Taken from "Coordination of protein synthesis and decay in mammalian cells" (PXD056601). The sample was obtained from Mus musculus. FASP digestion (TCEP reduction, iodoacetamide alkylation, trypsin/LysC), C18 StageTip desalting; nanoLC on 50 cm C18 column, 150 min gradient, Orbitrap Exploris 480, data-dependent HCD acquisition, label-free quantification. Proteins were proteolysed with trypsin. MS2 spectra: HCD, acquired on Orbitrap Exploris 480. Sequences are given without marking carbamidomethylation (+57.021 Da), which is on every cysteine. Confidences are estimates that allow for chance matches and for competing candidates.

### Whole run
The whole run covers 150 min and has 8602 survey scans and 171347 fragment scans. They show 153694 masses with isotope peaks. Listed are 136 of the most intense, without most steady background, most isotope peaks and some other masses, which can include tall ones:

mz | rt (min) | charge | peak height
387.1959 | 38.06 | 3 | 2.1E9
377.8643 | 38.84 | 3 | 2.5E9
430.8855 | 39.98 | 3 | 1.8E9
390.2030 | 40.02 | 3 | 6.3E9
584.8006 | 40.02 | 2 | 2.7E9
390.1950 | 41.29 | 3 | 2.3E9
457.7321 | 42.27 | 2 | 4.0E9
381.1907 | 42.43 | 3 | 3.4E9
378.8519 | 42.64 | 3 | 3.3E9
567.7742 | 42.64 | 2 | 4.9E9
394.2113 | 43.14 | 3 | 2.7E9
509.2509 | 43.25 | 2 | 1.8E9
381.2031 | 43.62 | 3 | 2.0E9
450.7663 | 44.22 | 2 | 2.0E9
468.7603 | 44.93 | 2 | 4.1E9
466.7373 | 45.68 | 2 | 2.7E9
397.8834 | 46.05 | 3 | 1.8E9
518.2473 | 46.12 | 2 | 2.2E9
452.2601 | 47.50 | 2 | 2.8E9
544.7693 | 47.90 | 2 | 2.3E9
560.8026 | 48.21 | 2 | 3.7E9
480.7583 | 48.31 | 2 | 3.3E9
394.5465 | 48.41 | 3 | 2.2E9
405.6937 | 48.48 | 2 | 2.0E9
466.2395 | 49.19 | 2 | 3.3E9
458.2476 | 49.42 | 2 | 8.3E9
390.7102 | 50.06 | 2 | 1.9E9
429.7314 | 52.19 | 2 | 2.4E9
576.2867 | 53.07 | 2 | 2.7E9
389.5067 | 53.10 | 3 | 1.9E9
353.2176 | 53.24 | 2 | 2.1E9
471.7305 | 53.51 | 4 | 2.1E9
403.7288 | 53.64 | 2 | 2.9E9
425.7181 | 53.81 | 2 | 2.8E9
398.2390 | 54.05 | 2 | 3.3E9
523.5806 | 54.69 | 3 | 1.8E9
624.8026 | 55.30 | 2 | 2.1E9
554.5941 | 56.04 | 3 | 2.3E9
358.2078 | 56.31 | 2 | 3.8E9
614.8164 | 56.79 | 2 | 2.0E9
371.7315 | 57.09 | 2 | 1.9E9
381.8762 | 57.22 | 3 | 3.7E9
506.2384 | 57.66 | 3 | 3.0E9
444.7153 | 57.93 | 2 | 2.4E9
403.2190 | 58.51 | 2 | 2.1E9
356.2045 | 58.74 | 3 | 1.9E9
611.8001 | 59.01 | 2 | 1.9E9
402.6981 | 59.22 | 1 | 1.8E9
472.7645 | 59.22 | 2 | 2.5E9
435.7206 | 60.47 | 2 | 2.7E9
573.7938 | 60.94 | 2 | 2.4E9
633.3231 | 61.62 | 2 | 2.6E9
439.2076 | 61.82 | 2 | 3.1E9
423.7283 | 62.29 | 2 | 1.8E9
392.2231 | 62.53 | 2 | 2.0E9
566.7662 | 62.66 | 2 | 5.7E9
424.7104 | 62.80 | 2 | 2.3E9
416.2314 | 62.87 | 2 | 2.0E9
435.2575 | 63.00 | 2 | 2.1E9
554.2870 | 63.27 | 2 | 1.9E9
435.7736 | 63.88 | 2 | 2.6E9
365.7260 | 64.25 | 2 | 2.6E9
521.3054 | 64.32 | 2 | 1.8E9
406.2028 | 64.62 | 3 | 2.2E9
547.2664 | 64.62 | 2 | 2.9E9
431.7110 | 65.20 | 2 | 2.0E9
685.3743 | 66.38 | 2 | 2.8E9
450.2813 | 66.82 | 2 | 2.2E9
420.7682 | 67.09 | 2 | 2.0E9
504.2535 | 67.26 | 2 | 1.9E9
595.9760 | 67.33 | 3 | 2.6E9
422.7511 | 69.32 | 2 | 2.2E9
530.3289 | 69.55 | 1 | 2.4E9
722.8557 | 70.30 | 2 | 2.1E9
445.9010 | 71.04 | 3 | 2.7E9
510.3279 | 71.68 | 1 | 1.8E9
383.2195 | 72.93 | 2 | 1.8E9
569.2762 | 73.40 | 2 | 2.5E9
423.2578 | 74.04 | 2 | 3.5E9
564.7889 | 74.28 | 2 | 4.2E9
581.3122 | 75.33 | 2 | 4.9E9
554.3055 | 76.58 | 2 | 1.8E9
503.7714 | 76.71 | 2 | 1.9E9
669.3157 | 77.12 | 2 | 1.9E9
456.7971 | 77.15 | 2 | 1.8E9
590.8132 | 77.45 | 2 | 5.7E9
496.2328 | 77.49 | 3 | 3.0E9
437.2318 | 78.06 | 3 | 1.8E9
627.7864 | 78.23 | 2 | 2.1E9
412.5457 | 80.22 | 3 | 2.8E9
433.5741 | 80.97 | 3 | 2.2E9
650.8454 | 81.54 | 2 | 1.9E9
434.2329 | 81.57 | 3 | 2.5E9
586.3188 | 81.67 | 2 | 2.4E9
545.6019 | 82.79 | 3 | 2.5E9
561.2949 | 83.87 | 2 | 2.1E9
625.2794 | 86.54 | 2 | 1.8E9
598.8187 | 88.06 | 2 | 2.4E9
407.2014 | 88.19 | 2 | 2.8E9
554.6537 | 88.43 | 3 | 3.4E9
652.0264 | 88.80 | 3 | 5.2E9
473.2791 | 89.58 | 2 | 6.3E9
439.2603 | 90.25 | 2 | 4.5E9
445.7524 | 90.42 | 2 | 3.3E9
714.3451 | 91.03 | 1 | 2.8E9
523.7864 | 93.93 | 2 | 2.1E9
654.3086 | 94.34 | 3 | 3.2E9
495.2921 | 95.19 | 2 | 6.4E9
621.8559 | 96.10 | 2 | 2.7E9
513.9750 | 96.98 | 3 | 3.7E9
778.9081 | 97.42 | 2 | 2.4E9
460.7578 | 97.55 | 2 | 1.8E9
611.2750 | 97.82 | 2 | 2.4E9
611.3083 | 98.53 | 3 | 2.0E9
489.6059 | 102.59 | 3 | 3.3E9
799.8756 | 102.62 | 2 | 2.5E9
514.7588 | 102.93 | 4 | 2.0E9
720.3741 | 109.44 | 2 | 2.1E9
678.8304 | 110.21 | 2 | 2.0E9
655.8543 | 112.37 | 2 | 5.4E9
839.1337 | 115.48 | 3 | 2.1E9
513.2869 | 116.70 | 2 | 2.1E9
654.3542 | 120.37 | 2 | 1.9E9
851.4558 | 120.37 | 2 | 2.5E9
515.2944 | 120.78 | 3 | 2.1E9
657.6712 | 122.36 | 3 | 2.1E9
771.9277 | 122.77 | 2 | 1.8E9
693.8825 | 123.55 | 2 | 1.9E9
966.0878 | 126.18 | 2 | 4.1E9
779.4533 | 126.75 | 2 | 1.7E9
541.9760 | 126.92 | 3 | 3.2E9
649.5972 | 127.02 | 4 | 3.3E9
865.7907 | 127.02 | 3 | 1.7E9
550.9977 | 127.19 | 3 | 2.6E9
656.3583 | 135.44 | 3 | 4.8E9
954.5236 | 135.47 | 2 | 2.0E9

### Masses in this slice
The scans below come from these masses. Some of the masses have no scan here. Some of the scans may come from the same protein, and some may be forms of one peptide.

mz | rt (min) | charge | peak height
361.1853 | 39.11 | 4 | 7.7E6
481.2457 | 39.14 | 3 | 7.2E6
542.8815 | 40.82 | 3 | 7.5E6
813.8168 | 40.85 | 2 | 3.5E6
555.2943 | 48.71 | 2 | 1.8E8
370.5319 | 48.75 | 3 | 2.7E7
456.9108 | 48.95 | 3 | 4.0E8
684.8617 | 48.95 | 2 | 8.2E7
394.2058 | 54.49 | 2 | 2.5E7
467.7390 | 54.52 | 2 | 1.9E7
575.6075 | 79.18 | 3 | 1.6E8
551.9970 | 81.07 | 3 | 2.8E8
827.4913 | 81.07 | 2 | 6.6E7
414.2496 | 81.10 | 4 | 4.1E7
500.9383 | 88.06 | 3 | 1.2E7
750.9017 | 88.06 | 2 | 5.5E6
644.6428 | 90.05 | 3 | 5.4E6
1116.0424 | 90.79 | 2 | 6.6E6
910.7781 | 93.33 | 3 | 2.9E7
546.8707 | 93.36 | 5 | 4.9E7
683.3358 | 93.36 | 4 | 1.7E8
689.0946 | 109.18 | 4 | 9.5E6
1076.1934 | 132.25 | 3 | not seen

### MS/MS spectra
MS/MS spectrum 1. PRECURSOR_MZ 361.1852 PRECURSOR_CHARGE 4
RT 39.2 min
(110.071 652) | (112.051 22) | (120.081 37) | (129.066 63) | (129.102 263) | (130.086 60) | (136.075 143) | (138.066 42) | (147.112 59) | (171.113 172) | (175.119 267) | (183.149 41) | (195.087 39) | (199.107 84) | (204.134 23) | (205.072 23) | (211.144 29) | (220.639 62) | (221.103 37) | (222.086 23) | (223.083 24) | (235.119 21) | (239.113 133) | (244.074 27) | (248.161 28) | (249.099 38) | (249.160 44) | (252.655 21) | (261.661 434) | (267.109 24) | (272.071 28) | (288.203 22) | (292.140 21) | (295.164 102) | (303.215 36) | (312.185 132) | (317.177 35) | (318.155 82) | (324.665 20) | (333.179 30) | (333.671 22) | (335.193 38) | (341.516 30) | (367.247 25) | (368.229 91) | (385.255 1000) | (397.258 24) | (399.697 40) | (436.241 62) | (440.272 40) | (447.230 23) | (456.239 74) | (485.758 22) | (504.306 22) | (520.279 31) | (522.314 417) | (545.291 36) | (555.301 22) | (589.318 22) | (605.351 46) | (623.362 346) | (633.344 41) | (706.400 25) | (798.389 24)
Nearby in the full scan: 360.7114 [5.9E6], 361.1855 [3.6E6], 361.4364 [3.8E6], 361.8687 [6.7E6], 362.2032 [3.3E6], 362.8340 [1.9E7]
ID: ECLKLDQDHKR
Assignment confidence: secure, 99%
From: DnaJ homolog subfamily C member 3 (Dnajc3, Q91YW3)
Labelled peaks: 110.071 (H immonium), 175.119 (y1), 220.639 (y3++), 272.071 (b2-H2O), 303.215 (y2), 333.179 (y5-H2O++), 333.671 (y5-NH3++), 399.697 (y6++), 440.272 (y3), 447.230 (y7-H2O++), 456.239 (y7++), 520.279 (y8++), 555.301 (y4), 798.389 (y6)

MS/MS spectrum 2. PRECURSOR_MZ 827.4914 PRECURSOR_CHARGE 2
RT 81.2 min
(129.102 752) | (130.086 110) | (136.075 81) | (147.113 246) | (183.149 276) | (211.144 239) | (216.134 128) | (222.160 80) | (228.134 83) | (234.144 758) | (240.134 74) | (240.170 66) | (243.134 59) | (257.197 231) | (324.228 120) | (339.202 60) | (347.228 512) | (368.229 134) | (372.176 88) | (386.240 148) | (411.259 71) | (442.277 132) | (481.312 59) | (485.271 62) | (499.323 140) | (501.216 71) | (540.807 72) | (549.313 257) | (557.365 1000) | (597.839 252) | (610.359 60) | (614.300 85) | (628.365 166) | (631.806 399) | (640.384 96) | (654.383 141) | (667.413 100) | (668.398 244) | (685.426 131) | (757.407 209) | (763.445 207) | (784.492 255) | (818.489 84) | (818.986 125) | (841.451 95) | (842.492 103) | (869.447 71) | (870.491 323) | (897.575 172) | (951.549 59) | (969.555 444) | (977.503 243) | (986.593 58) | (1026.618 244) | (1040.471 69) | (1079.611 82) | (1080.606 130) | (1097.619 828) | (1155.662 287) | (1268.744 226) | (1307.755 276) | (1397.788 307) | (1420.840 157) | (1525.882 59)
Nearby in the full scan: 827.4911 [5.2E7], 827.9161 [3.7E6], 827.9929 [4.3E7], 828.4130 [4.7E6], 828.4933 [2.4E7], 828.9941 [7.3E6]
ID: KKELEEIVQPIISK
Assignment confidence: secure, 99%
From: Endoplasmic reticulum chaperone BiP (Hspa5, P20029)
Labelled peaks: 129.102 (y1-H2O), 130.086 (y1-NH3), 147.113 (y1), 183.149 (PI-CO internal), 211.144 (PI internal), 216.134 (y2-H2O), 228.134 (VQ internal), 234.144 (y2), 240.170 (b2-NH3), 243.134 (EL internal), 257.197 (b2), 324.228 (PII internal), 339.202 (QPI internal), 347.228 (y3), 368.229 (b3-H2O), 372.176 (ELE internal), 386.240 (b3), 411.259 (PIIS internal), 481.312 (b4-H2O), 499.323 (b4), 501.216 (ELEE internal), 549.313 (b9++), 557.365 (y5), 597.839 (b10++), 610.359 (b5-H2O), 628.365 (b5), 654.383 (b11++), 667.413 (y6-H2O), 668.398 (y6-NH3), 685.426 (y6), 757.407 (b6), 763.445 (y13++), 784.492 (y7), 818.489 (prec-H2O++), 818.986 (prec-NH3++), 842.492 (a7), 870.491 (b7), 897.575 (y8), 951.549 (b8-H2O), 969.555 (b8), 1026.618 (y9), 1079.611 (b9-H2O), 1097.619 (b9), 1155.662 (y10), 1268.744 (y11), 1307.755 (b11), 1397.788 (y12), 1420.840 (b12), 1525.882 (y13)

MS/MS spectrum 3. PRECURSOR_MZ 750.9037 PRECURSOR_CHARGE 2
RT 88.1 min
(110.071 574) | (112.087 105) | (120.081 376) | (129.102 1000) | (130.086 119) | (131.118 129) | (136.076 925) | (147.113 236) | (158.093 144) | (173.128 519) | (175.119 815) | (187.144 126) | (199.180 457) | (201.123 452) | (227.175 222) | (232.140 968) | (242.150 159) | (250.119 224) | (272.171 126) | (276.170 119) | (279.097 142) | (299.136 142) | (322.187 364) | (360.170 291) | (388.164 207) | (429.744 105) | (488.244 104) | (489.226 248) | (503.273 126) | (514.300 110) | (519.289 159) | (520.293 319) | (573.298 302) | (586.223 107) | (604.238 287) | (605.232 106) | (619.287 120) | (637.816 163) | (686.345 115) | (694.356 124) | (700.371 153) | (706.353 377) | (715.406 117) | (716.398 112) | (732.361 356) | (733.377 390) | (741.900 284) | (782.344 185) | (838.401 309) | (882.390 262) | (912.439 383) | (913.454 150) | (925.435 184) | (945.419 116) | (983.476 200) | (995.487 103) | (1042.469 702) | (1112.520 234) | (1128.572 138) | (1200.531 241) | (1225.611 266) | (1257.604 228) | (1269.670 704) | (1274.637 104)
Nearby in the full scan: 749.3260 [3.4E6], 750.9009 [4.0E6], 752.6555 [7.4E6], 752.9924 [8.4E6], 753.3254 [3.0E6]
ID: LIESAEELIRDGR
Assignment confidence: secure, 99%
From: DnaJ homolog subfamily C member 3 (Dnajc3, Q91YW3)
Labelled peaks: 112.087 (R-NH3 immonium), 158.093 (y1-NH3), 175.119 (y1), 199.180 (a2), 227.175 (b2), 232.140 (y2), 429.744 (y7++), 503.273 (y4), 573.298 (y10++), 637.816 (y11++), 694.356 (y12++), 741.900 (prec-H2O++), 1128.572 (y10-NH3), 1257.604 (y11-NH3), 1269.670 (b11), 1274.637 (y11)
Another precursor seems to contribute: FKLEAPDADELPR (2+, m/z 750.89): 272.171 (y2), 276.170 (b2), 514.300 (y4), 912.439 (y8), 983.476 (y9), 1112.520 (y10), 1225.611 (y11)

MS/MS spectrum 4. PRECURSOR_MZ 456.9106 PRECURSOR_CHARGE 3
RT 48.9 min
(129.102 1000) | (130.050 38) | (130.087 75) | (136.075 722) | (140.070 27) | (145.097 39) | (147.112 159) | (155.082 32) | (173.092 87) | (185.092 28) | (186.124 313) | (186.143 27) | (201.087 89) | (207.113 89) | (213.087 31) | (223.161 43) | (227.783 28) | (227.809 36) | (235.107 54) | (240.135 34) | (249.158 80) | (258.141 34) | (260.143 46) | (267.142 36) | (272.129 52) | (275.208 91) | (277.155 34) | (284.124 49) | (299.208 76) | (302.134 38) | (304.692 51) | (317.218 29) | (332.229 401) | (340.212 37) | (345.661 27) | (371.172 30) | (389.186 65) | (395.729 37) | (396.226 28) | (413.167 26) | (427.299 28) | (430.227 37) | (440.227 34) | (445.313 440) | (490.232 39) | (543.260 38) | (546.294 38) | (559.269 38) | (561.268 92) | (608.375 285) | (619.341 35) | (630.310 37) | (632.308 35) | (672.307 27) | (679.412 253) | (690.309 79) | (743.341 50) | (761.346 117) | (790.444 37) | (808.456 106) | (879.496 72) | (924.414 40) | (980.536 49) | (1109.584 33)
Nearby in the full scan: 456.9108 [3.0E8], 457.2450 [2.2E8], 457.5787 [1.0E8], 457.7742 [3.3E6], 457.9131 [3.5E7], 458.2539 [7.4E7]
ID: MKETAEAYLGKK
Assignment confidence: secure, 99%
From: Endoplasmic reticulum chaperone BiP (Hspa5, P20029)
Labelled peaks: 129.102 (y1-H2O), 130.087 (y1-NH3), 136.075 (Y immonium), 145.097 (TA-CO internal), 147.112 (y1), 155.082 (TA-H2O internal), 173.092 (TA internal), 186.124 (GK internal), 201.087 (AE internal), 207.113 (AY-CO internal), 223.161 (y4++), 235.107 (AY internal), 249.158 (YL-CO internal), 260.143 (b2), 272.129 (b5-H2O++), 275.208 (y2), 277.155 (YL internal), 284.124 (ETA-H2O internal), 299.208 (LGK internal), 302.134 (ETA internal), 304.692 (y5++), 332.229 (y3), 340.212 (y6++), 345.661 (b6++), 371.172 (b3-H2O), 389.186 (b3), 395.729 (y7-H2O++), 430.227 (KETA internal), 445.313 (y4), 490.232 (b4), 543.260 (b5-H2O), 546.294 (y10-H2O++), 561.268 (b5), 608.375 (y5), 619.341 (y11++), 672.307 (b6-H2O), 679.412 (y6), 690.309 (b6), 743.341 (b7-H2O), 761.346 (b7), 790.444 (y7-H2O), 808.456 (y7), 879.496 (y8), 924.414 (b8), 980.536 (y9), 1109.584 (y10)

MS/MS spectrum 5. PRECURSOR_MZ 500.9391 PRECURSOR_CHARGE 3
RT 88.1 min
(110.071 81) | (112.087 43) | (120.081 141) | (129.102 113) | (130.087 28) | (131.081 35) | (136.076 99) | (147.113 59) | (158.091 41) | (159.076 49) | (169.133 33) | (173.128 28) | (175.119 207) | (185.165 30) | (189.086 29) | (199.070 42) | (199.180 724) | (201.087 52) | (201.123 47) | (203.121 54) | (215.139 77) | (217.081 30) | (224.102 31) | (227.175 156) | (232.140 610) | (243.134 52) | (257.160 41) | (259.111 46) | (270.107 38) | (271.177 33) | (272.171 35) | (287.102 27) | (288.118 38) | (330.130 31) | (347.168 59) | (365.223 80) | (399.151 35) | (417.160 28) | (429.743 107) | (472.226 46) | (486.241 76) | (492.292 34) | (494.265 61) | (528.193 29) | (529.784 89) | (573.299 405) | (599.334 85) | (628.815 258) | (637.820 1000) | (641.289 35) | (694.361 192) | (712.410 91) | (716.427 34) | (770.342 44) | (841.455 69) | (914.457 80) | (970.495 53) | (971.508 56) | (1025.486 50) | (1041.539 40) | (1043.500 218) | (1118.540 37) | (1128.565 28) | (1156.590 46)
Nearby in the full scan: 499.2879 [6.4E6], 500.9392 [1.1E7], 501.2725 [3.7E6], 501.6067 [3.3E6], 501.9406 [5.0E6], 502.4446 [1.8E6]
The same neutral mass as scan 3, at another charge and at about the same time. Recurring here: that scan's b2, y1, y2, y7++, y10++, y11++ and y12++.
ID: LIESAEELIRDGR
Assignment confidence: secure, 99%
From: DnaJ homolog subfamily C member 3 (Dnajc3, Q91YW3)
Labelled peaks: 112.087 (R-NH3 immonium), 131.081 (SA-CO internal), 158.091 (y1-NH3), 159.076 (SA internal), 175.119 (y1), 189.086 (ES-CO internal), 199.070 (ES-H2O internal), 199.180 (a2), 201.087 (AE internal), 217.081 (ES internal), 227.175 (b2), 232.140 (y2), 243.134 (y4-H2O++), 270.107 (ESA-H2O internal), 288.118 (ESA internal), 330.130 (AEE internal), 347.168 (y3), 365.223 (y6++), 417.160 (ESAE internal), 429.743 (y7++), 486.241 (y4-NH3), 494.265 (y8++), 529.784 (y9++), 573.299 (y10++), 628.815 (y11-H2O++), 637.820 (y11++), 694.361 (y12++), 712.410 (y6-NH3), 841.455 (y7-NH3), 970.495 (y8-NH3), 1041.539 (y9-NH3), 1128.565 (y10-NH3)

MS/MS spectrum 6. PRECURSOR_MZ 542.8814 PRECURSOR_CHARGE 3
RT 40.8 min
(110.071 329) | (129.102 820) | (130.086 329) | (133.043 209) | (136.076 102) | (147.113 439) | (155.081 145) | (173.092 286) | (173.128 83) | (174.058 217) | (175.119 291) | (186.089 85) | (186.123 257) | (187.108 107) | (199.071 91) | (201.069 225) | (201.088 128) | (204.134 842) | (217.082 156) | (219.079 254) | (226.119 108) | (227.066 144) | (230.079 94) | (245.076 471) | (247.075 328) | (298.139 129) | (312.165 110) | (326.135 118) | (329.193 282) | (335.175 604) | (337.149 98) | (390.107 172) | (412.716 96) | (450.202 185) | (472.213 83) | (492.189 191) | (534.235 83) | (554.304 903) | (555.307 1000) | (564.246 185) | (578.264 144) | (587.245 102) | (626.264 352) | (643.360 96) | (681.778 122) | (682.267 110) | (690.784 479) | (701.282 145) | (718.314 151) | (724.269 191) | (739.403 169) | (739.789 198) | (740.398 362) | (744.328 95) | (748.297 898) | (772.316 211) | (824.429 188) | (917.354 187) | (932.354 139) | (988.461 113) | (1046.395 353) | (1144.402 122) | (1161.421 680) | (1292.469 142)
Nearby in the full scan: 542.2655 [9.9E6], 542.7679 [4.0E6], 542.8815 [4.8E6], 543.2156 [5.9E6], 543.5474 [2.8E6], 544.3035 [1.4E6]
ID: MDEARDNACNDMGK
Assignment confidence: secure, 99%
From: Protein C10 (Grcc10, O35127)
Labelled peaks: 129.102 (y1-H2O), 130.086 (y1-NH3), 133.043 (C(cam) immonium), 147.113 (y1), 186.123 (y2-H2O), 187.108 (y2-NH3), 204.134 (y2), 219.079 (a2), 247.075 (b2), 335.175 (y3), 390.107 (CND internal), 450.202 (y4), 472.213 (DEAR internal), 564.246 (y5), 626.264 (y11++), 681.778 (y12-H2O++), 682.267 (y12-NH3++), 690.784 (y12++), 724.269 (y6), 739.789 (y13-NH3++), 748.297 (y13++), 1292.469 (b11)

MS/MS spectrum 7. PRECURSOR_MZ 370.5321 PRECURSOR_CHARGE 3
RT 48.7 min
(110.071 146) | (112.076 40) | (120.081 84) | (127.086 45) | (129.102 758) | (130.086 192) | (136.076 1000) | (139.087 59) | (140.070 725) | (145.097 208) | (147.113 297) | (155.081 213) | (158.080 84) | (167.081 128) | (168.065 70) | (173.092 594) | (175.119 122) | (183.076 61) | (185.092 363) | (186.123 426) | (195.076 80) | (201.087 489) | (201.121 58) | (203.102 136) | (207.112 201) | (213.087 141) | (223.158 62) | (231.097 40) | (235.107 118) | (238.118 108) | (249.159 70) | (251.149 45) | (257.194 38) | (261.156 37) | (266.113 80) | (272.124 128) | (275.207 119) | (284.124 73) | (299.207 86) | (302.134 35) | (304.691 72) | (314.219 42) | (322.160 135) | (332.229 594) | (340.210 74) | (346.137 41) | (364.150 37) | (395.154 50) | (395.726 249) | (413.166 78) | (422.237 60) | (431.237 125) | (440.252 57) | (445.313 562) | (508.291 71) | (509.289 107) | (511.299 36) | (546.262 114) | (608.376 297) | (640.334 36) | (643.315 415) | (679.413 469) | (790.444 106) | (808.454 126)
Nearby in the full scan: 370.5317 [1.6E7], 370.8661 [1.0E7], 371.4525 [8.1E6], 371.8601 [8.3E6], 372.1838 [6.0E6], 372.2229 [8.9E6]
Against scan 4, this peptide measures about 259.14 Da lighter. The peaks in common include scan 4's y3, y4, y4++, y5, y5++, y6, y6++ and y7. Shifted by that mass: that scan's b4 to 231.097 (b2 here), b5 to 302.134 (b3 here).
ID: ETAEAYLGKK
Assignment confidence: secure, 99%
From: Endoplasmic reticulum chaperone BiP (Hspa5, P20029)
Labelled peaks: 129.102 (y1-H2O), 130.086 (y1-NH3), 136.076 (Y immonium), 145.097 (TA-CO internal), 147.113 (y1), 155.081 (TA-H2O internal), 173.092 (TA internal), 183.076 (AE-H2O internal), 186.123 (GK internal), 201.087 (AE internal), 203.102 (a2), 207.112 (AY-CO internal), 213.087 (b2-H2O), 223.158 (y4++), 231.097 (b2), 235.107 (AY internal), 257.194 (y2-H2O), 272.124 (AEA internal), 275.207 (y2), 284.124 (b3-H2O), 299.207 (LGK internal), 302.134 (b3), 304.691 (y5++), 314.219 (y3-H2O), 332.229 (y3), 340.210 (y6++), 346.137 (EAY-H2O internal), 364.150 (EAY internal), 395.726 (y7-H2O++), 413.166 (b4-H2O), 440.252 (y8++), 445.313 (y4), 608.376 (y5), 679.413 (y6), 790.444 (y7-H2O), 808.454 (y7)

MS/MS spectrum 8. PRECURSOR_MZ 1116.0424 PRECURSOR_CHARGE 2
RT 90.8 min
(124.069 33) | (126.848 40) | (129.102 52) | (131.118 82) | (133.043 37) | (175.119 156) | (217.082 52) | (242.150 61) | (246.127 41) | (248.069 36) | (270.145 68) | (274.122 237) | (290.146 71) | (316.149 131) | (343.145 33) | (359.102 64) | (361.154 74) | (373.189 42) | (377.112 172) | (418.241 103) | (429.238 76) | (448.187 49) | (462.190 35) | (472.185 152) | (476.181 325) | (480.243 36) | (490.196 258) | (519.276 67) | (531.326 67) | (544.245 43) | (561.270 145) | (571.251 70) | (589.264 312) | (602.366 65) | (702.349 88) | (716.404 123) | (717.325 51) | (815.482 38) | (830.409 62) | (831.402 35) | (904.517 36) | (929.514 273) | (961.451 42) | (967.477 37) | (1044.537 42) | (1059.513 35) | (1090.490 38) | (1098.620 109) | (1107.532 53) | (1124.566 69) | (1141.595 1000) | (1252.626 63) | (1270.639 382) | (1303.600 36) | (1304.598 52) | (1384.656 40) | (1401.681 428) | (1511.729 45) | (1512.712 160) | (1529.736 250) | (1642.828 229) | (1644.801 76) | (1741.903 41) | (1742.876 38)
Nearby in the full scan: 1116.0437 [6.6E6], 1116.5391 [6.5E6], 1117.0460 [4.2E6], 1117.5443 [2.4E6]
ID: ICSEVLQMEPDNVNALKDR
Assignment confidence: secure, 99%
From: DnaJ homolog subfamily C member 3 (Dnajc3, Q91YW3)
Labelled peaks: 133.043 (C(cam) immonium), 175.119 (y1), 217.082 (SE internal), 242.150 (LQ internal), 246.127 (a2), 248.069 (CS internal), 274.122 (b2), 290.146 (y2), 316.149 (SEV internal), 343.145 (b3-H2O), 359.102 (CSE-H2O internal), 361.154 (b3), 373.189 (LQM internal), 377.112 (CSE internal), 418.241 (y3), 472.185 (b4-H2O), 476.181 (CSEV internal), 490.196 (b4), 531.326 (y4), 561.270 (a5), 571.251 (b5-H2O), 589.264 (b5), 602.366 (y5), 702.349 (b6), 716.404 (y6), 830.409 (b7), 929.514 (y8), 961.451 (b8), 1044.537 (y9), 1090.490 (b9), 1107.532 (prec-NH3++), 1124.566 (y10-NH3), 1141.595 (y10), 1252.626 (y11-H2O), 1270.639 (y11), 1384.656 (y12-NH3), 1401.681 (y12), 1511.729 (y13-H2O), 1512.712 (y13-NH3), 1529.736 (y13), 1642.828 (y14), 1741.903 (y15)

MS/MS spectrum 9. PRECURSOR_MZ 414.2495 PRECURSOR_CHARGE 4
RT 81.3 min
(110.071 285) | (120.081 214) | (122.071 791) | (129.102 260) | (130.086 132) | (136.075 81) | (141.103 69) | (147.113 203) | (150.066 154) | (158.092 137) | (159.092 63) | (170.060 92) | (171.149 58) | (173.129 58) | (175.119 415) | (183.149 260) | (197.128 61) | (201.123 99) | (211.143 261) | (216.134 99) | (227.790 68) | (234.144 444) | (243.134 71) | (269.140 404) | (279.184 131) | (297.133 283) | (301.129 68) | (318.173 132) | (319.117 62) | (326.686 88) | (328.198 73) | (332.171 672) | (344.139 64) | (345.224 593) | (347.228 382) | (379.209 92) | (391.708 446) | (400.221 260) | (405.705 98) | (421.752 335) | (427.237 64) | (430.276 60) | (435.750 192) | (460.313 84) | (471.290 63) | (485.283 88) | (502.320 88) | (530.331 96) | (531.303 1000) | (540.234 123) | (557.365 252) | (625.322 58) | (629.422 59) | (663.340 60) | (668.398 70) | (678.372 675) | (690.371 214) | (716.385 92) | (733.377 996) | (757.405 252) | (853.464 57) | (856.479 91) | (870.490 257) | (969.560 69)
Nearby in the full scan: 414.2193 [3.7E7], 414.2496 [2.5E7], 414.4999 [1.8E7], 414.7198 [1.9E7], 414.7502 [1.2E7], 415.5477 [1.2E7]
Same neutral mass as scan 2, in a different charge state and at about the same time. Recurring here: that scan's b6, b7, b8, y1, y2, y3 and y5.
ID: KKELEEIVQPIISK
Assignment confidence: secure, 99%
From: Endoplasmic reticulum chaperone BiP (Hspa5, P20029)
Labelled peaks: 129.102 (b2++), 130.086 (y1-NH3), 147.113 (y1), 216.134 (y2-H2O), 234.144 (y2), 279.184 (y5++), 347.228 (y3), 379.209 (b6++), 427.237 (b7-NH3++), 435.750 (b7++), 460.313 (y4), 485.283 (b8++), 557.365 (y5), 668.398 (y6-NH3), 757.405 (b6), 853.464 (b7-NH3), 870.490 (b7), 969.560 (b8)

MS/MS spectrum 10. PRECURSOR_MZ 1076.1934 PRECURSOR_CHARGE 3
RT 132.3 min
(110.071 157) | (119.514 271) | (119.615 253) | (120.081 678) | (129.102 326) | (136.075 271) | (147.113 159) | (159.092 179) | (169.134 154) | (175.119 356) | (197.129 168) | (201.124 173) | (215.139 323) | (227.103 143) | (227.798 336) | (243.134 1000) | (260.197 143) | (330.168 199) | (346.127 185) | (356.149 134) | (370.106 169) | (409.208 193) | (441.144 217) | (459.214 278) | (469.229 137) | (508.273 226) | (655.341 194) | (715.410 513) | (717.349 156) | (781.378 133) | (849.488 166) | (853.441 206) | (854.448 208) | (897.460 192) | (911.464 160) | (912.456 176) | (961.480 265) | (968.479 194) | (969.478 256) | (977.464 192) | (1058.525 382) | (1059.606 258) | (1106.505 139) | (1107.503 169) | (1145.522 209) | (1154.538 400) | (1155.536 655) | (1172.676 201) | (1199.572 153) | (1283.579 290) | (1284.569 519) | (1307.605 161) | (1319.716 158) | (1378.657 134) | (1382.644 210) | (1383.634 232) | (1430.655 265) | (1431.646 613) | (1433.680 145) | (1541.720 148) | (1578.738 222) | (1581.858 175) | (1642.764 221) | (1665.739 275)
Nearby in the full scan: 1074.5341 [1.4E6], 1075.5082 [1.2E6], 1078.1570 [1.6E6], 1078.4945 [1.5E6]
ID: ALSSQHQARIEIESFFEREDFSETLTR
Assignment confidence: uncertain, 60%
From: a variant or close relative of Endoplasmic reticulum chaperone BiP (Hspa5, P20029), if the peptide is right
Labelled peaks: 110.071 (H immonium), 120.081 (F immonium), 175.119 (y1), 853.441 (y7), 854.448 (y7 isotope), 961.480 (b9-H2O), 968.479 (y8), 1382.644 (y11)

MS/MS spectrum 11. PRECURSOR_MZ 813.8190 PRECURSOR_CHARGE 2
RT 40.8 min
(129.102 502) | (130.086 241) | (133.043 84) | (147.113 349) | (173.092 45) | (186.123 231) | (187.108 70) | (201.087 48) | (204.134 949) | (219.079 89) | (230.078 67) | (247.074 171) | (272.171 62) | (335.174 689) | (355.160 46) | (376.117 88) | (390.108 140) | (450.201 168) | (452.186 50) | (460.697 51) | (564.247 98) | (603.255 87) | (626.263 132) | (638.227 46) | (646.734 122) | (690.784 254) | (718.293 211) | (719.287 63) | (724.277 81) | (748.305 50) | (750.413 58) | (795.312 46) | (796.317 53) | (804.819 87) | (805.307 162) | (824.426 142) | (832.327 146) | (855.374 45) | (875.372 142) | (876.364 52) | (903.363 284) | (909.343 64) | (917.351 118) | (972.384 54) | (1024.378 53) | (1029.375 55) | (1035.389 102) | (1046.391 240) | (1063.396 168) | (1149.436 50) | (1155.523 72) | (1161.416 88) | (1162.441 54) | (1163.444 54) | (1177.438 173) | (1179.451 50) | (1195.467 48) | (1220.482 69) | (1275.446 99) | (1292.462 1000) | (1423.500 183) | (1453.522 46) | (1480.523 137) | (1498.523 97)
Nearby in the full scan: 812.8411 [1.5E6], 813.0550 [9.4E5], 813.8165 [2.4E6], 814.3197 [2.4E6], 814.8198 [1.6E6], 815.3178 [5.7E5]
The same neutral mass as scan 6, at another charge and at about the same time. Shared peaks include that scan's y2, y3, y4, y5, y6, y11++, y12++ and y13++.
ID: MDEARDNACNDMGK
Assignment confidence: secure, 99%
From: Protein C10 (Grcc10, O35127)
Labelled peaks: 129.102 (y1-H2O), 130.086 (y1-NH3), 133.043 (C(cam) immonium), 147.113 (y1), 173.092 (EA-CO internal), 186.123 (y2-H2O), 187.108 (y2-NH3), 201.087 (EA internal), 204.134 (y2), 219.079 (a2), 230.078 (DN internal), 247.074 (b2), 335.174 (y3), 376.117 (b3), 390.108 (CND internal), 450.201 (y4), 452.186 (b8++), 564.247 (y5), 603.255 (b5), 626.263 (y11++), 638.227 (b11-NH3++), 646.734 (b11++), 690.784 (y12++), 724.277 (y6), 748.305 (y13++), 795.312 (y7), 804.819 (prec-H2O++), 805.307 (prec-NH3++), 832.327 (b7), 875.372 (a8), 903.363 (b8), 1024.378 (y9), 1063.396 (b9), 1149.436 (a10), 1177.438 (b10), 1275.446 (b11-NH3), 1292.462 (b11), 1423.500 (b12), 1480.523 (b13)

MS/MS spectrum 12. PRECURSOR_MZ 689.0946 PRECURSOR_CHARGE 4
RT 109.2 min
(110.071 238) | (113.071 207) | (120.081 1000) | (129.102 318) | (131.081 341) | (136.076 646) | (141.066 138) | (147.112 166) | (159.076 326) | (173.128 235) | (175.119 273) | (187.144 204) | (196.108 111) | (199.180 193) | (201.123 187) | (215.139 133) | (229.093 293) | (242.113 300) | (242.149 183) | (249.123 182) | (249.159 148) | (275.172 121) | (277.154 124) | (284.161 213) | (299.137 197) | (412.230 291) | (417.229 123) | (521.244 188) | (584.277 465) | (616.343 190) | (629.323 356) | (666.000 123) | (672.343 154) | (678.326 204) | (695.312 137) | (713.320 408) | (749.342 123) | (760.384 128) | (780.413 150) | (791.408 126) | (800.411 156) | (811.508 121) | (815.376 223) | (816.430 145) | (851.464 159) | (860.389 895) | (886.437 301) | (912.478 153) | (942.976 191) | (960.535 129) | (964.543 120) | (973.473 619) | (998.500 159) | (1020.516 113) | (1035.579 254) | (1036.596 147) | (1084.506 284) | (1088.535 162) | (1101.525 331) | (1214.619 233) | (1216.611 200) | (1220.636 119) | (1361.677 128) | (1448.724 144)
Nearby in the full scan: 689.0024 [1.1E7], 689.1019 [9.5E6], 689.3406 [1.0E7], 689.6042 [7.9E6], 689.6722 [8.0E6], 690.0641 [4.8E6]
ID: ISTLYYQLGDHELSLSEVRECLK
Assignment confidence: probable, 90%
From: DnaJ homolog subfamily C member 3 (Dnajc3, Q91YW3)
Labelled peaks: 110.071 (H immonium), 129.102 (y1-H2O), 136.076 (Y immonium), 147.112 (y1), 173.128 (a2), 201.123 (b2), 284.161 (b3-H2O), 791.408 (y13-H2O++), 800.411 (y13++), 886.437 (y15++), 942.976 (y16++), 998.500 (y17-NH3++), 1020.516 (y8), 1088.535 (y18++), 1220.636 (y10)
Another precursor seems to contribute: GTTGTQASFLQLFEGDHQK (3+, m/z 689.00): 159.076 (b2), 275.172 (y2), 412.230 (y3), 584.277 (y5), 713.320 (y6), 860.389 (y7), 973.473 (y8), 1101.525 (y9), 1214.619 (y10), 1361.677 (y11), 1448.724 (y12)

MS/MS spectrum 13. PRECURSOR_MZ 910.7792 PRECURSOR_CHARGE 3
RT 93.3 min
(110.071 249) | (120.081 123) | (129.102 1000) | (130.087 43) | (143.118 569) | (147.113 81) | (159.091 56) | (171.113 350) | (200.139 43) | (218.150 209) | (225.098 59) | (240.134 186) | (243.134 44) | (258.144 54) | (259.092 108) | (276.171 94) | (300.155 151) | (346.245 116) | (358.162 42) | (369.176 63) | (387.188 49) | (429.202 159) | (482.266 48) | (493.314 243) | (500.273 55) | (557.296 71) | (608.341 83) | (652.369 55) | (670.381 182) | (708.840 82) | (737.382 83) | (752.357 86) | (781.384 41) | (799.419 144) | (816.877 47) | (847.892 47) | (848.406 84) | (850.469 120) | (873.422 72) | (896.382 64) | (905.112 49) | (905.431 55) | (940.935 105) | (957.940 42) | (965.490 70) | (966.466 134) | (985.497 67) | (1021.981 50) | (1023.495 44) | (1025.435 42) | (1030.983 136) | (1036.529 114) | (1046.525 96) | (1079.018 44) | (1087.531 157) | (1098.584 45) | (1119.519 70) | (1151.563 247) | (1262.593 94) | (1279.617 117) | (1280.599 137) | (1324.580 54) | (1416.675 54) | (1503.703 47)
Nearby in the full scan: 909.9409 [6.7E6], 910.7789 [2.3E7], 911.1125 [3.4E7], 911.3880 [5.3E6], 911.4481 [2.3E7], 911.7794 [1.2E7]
ID: AVEEKIEWLESHQDADIEDFKAK
Assignment confidence: secure, 99%
From: Endoplasmic reticulum chaperone BiP (Hspa5, P20029)
Labelled peaks: 110.071 (H immonium), 120.081 (F immonium), 129.102 (y1-H2O), 130.087 (y1-NH3), 143.118 (a2), 147.113 (y1), 159.091 (W immonium), 171.113 (b2), 200.139 (y2-H2O), 218.150 (y2), 225.098 (SH internal), 240.134 (EK-H2O internal), 243.134 (IE internal), 258.144 (EK internal), 259.092 (EE internal), 276.171 (FK internal), 300.155 (b3), 346.245 (y3), 358.162 (VEE internal), 369.176 (EEK-H2O internal), 387.188 (EEK internal), 429.202 (b4), 493.314 (y4), 500.273 (EEKI internal), 557.296 (b5), 608.341 (y5), 652.369 (b6-H2O), 670.381 (b6), 708.840 (y12++), 737.382 (y6), 752.357 (y13++), 781.384 (b13-H2O++), 799.419 (b7), 816.877 (y14++), 850.469 (y7), 873.422 (y15++), 905.112 (prec-NH3+++), 940.935 (b16++), 957.940 (y16-NH3++), 965.490 (y8), 966.466 (y16++), 985.497 (b8), 1021.981 (y17-H2O++), 1030.983 (y17++), 1036.529 (y9), 1079.018 (y18-NH3++), 1087.531 (y18++), 1098.584 (b9), 1119.519 (b19++), 1151.563 (y10), 1262.593 (y11-NH3), 1279.617 (y11), 1416.675 (y12), 1503.703 (y13)

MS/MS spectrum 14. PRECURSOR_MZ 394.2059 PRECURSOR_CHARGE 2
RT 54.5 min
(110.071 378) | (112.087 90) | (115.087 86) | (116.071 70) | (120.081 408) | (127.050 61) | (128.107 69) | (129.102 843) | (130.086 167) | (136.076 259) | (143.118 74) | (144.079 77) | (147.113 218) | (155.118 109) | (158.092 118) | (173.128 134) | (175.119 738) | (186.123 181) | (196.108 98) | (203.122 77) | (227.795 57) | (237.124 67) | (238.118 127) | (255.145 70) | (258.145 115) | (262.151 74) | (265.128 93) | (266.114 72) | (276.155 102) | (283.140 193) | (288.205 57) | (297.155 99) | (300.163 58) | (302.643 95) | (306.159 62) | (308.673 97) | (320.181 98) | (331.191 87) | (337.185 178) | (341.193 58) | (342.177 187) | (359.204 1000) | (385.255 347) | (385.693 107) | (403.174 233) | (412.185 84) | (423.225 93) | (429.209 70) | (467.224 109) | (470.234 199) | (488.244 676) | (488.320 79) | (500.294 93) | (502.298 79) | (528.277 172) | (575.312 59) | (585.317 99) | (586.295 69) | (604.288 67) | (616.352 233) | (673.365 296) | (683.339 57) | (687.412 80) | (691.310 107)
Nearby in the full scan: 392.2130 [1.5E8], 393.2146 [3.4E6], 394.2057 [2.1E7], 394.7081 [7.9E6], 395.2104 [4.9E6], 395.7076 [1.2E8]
ID: NGKEPSR
Assignment confidence: secure, 99%
From: Endoplasmic reticulum chaperone BiP (Hspa5, P20029)
Labelled peaks: 112.087 (R-NH3 immonium), 144.079 (a2), 158.092 (y1-NH3), 175.119 (y1), 186.123 (GK internal), 258.145 (KE internal), 262.151 (y2), 283.140 (b3-NH3), 300.163 (b3), 308.673 (y5++), 337.185 (y6++), 341.193 (y3-H2O), 342.177 (y3-NH3), 359.204 (y3), 385.693 (prec-NH3++), 412.185 (b4-NH3), 429.209 (b4), 470.234 (y4-H2O), 488.244 (y4), 673.365 (y6)

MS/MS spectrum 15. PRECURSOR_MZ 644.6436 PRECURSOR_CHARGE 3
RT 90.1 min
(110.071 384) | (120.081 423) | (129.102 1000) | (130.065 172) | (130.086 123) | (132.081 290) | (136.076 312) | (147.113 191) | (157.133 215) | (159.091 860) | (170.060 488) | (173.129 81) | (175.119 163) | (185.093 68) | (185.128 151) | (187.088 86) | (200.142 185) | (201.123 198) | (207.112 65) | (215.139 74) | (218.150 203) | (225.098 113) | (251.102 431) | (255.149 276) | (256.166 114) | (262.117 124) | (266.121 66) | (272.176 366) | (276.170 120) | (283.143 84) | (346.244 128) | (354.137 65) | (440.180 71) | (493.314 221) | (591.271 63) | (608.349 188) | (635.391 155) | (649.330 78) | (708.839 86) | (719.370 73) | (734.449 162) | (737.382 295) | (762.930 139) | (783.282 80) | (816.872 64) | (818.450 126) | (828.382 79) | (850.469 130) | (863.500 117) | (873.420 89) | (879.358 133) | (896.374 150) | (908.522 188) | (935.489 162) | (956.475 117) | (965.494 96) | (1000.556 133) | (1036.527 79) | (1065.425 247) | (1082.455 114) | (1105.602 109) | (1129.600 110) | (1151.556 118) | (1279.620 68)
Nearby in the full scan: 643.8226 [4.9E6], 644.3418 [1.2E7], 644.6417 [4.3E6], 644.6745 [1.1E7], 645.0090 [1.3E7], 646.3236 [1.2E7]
Relative to scan 13, the neutral mass is about 798.41 Da lighter. Recurring here: scan 13's y7, y8, y9, y10, y11, y12++, y14++ and y15++.
ID: WLESHQDADIEDFKAK
Assignment confidence: secure, 99%
From: Endoplasmic reticulum chaperone BiP (Hspa5, P20029)
Labelled peaks: 110.071 (H immonium), 120.081 (F immonium), 129.102 (y1-H2O), 130.086 (y1-NH3), 147.113 (y1), 159.091 (W immonium), 201.123 (y2-NH3), 218.150 (y2), 225.098 (SH internal), 272.176 (a2), 276.170 (FK internal), 346.244 (y3), 440.180 (b7-NH3++), 493.314 (y4), 708.839 (y12++), 719.370 (y6-H2O), 737.382 (y6), 816.872 (y14++), 850.469 (y7), 873.420 (y15++), 879.358 (b7-NH3), 965.494 (y8), 1036.527 (y9), 1065.425 (b9-NH3), 1082.455 (b9), 1151.556 (y10), 1279.620 (y11)

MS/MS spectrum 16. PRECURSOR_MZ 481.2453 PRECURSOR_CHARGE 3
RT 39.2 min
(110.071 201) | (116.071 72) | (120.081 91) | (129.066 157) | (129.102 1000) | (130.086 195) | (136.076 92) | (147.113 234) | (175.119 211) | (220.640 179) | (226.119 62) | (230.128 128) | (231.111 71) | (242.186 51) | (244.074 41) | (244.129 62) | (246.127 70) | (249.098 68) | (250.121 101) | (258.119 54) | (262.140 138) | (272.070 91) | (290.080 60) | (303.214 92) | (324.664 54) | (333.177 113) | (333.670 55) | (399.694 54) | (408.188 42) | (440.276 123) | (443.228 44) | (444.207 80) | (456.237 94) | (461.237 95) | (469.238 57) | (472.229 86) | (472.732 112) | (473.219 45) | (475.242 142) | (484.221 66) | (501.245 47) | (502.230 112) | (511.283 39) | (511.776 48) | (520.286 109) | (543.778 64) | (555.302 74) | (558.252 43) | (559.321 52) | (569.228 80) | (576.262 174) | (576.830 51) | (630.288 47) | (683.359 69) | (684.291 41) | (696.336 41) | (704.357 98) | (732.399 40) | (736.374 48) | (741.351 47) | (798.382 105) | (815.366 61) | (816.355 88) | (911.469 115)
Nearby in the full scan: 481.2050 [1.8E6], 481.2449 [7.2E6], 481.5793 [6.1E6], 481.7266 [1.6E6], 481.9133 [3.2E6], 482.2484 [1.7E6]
Same neutral mass as scan 1, at another charge and at about the same time. The peaks in common include scan 1's y2, y3, y3++, y4, y6, y6++, y7++ and y8++.
ID: ECLKLDQDHKR
Assignment confidence: secure, 99%
From: DnaJ homolog subfamily C member 3 (Dnajc3, Q91YW3)
Labelled peaks: 110.071 (H immonium), 175.119 (y1), 220.640 (y3++), 272.070 (b2-H2O), 290.080 (b2), 303.214 (y2), 333.177 (y5-H2O++), 333.670 (y5-NH3++), 399.694 (y6++), 440.276 (y3), 456.237 (y7++), 475.242 (prec-H2O+++), 511.283 (y8-H2O++), 511.776 (y8-NH3++), 520.286 (y8++), 555.302 (y4), 576.830 (y9++), 683.359 (y5), 741.351 (b6-H2O), 798.382 (y6), 911.469 (y7)

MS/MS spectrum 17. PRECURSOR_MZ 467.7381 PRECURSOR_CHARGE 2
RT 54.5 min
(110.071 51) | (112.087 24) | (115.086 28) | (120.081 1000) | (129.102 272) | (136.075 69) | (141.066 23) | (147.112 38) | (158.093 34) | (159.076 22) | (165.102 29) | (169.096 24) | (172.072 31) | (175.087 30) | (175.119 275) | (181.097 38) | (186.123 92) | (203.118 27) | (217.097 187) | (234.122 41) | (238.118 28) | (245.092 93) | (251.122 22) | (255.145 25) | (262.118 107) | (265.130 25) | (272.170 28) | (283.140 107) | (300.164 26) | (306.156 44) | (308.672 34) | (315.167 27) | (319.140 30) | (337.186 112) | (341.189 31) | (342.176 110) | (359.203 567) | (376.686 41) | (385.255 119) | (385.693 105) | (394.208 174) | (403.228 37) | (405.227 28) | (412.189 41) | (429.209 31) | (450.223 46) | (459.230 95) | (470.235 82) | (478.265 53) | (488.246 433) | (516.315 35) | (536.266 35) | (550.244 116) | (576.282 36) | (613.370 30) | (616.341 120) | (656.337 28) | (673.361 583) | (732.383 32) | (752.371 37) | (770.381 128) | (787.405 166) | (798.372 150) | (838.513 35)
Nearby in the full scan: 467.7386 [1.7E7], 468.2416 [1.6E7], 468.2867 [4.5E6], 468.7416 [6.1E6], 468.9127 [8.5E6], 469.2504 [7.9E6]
Relative to scan 14, the neutral mass is about 147.06 Da heavier. The peaks in common include scan 14's y1, y3, y4, y5++, y6 and y6++. Moved by the same mass: that scan's b4 to 576.282 (b5 here).
ID: FNGKEPSR
Assignment confidence: secure, 99%
From: Endoplasmic reticulum chaperone BiP (Hspa5, P20029)
Labelled peaks: 112.087 (R-NH3 immonium), 120.081 (F immonium), 158.093 (y1-NH3), 172.072 (NG internal), 175.119 (y1), 186.123 (GK internal), 234.122 (a2), 245.092 (b2-NH3), 262.118 (b2), 300.164 (y5-NH3++), 308.672 (y5++), 315.167 (GKE internal), 319.140 (b3), 337.186 (y6++), 341.189 (y3-H2O), 342.176 (y3-NH3), 359.203 (y3), 385.693 (y7-NH3++), 394.208 (y7++), 429.209 (NGKE internal), 459.230 (prec-NH3++), 470.235 (y4-H2O), 488.246 (y4), 576.282 (b5), 616.341 (y5), 656.337 (y6-NH3), 673.361 (y6), 770.381 (y7-NH3), 787.405 (y7)

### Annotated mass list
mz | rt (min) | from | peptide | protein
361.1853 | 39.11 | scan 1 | ECLKLDQDHKR | Dnajc3
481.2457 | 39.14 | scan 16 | ECLKLDQDHKR | Dnajc3
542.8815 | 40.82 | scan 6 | MDEARDNACNDMGK | Grcc10
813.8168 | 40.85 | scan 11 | MDEARDNACNDMGK | Grcc10
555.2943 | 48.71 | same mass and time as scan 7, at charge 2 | ETAEAYLGKK | Hspa5
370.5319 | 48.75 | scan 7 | ETAEAYLGKK | Hspa5
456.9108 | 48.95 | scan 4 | MKETAEAYLGKK | Hspa5
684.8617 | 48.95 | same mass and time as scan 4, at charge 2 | MKETAEAYLGKK | Hspa5
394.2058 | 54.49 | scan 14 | NGKEPSR | Hspa5
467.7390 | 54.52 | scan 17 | FNGKEPSR | Hspa5
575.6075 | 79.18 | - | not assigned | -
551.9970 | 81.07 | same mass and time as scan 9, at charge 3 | KKELEEIVQPIISK | Hspa5
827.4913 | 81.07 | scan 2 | KKELEEIVQPIISK | Hspa5
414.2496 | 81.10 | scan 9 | KKELEEIVQPIISK | Hspa5
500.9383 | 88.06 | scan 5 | LIESAEELIRDGR | Dnajc3
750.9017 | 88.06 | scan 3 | LIESAEELIRDGR | Dnajc3
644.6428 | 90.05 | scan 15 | WLESHQDADIEDFKAK | Hspa5
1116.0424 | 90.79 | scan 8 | ICSEVLQMEPDNVNALKDR | Dnajc3
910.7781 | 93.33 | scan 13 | AVEEKIEWLESHQDADIEDFKAK | Hspa5
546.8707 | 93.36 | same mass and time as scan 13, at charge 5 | AVEEKIEWLESHQDADIEDFKAK | Hspa5
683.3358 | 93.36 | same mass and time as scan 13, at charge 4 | AVEEKIEWLESHQDADIEDFKAK | Hspa5
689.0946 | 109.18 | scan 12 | ISTLYYQLGDHELSLSEVRECLK | Dnajc3
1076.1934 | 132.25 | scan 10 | ALSSQHQARIEIESFFEREDFSETLTR (uncertain) | a variant or close relative of Hspa5, if the peptide is right

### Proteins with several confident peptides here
- Scans 1, 3, 5, 8, 12 and 16: 4 peptides of DnaJ homolog subfamily C member 3 (Dnajc3, Q91YW3). These scans cover residues 228-257, 271-283 and 328-346 of its 504 residues.
- Scans 2, 4, 7, 9, 13, 14, 15 and 17: 7 peptides of Endoplasmic reticulum chaperone BiP (Hspa5, P20029). These scans cover residues 154-165, 380-387 and 598-634 of its 655 residues. Scan 10 may belong here too.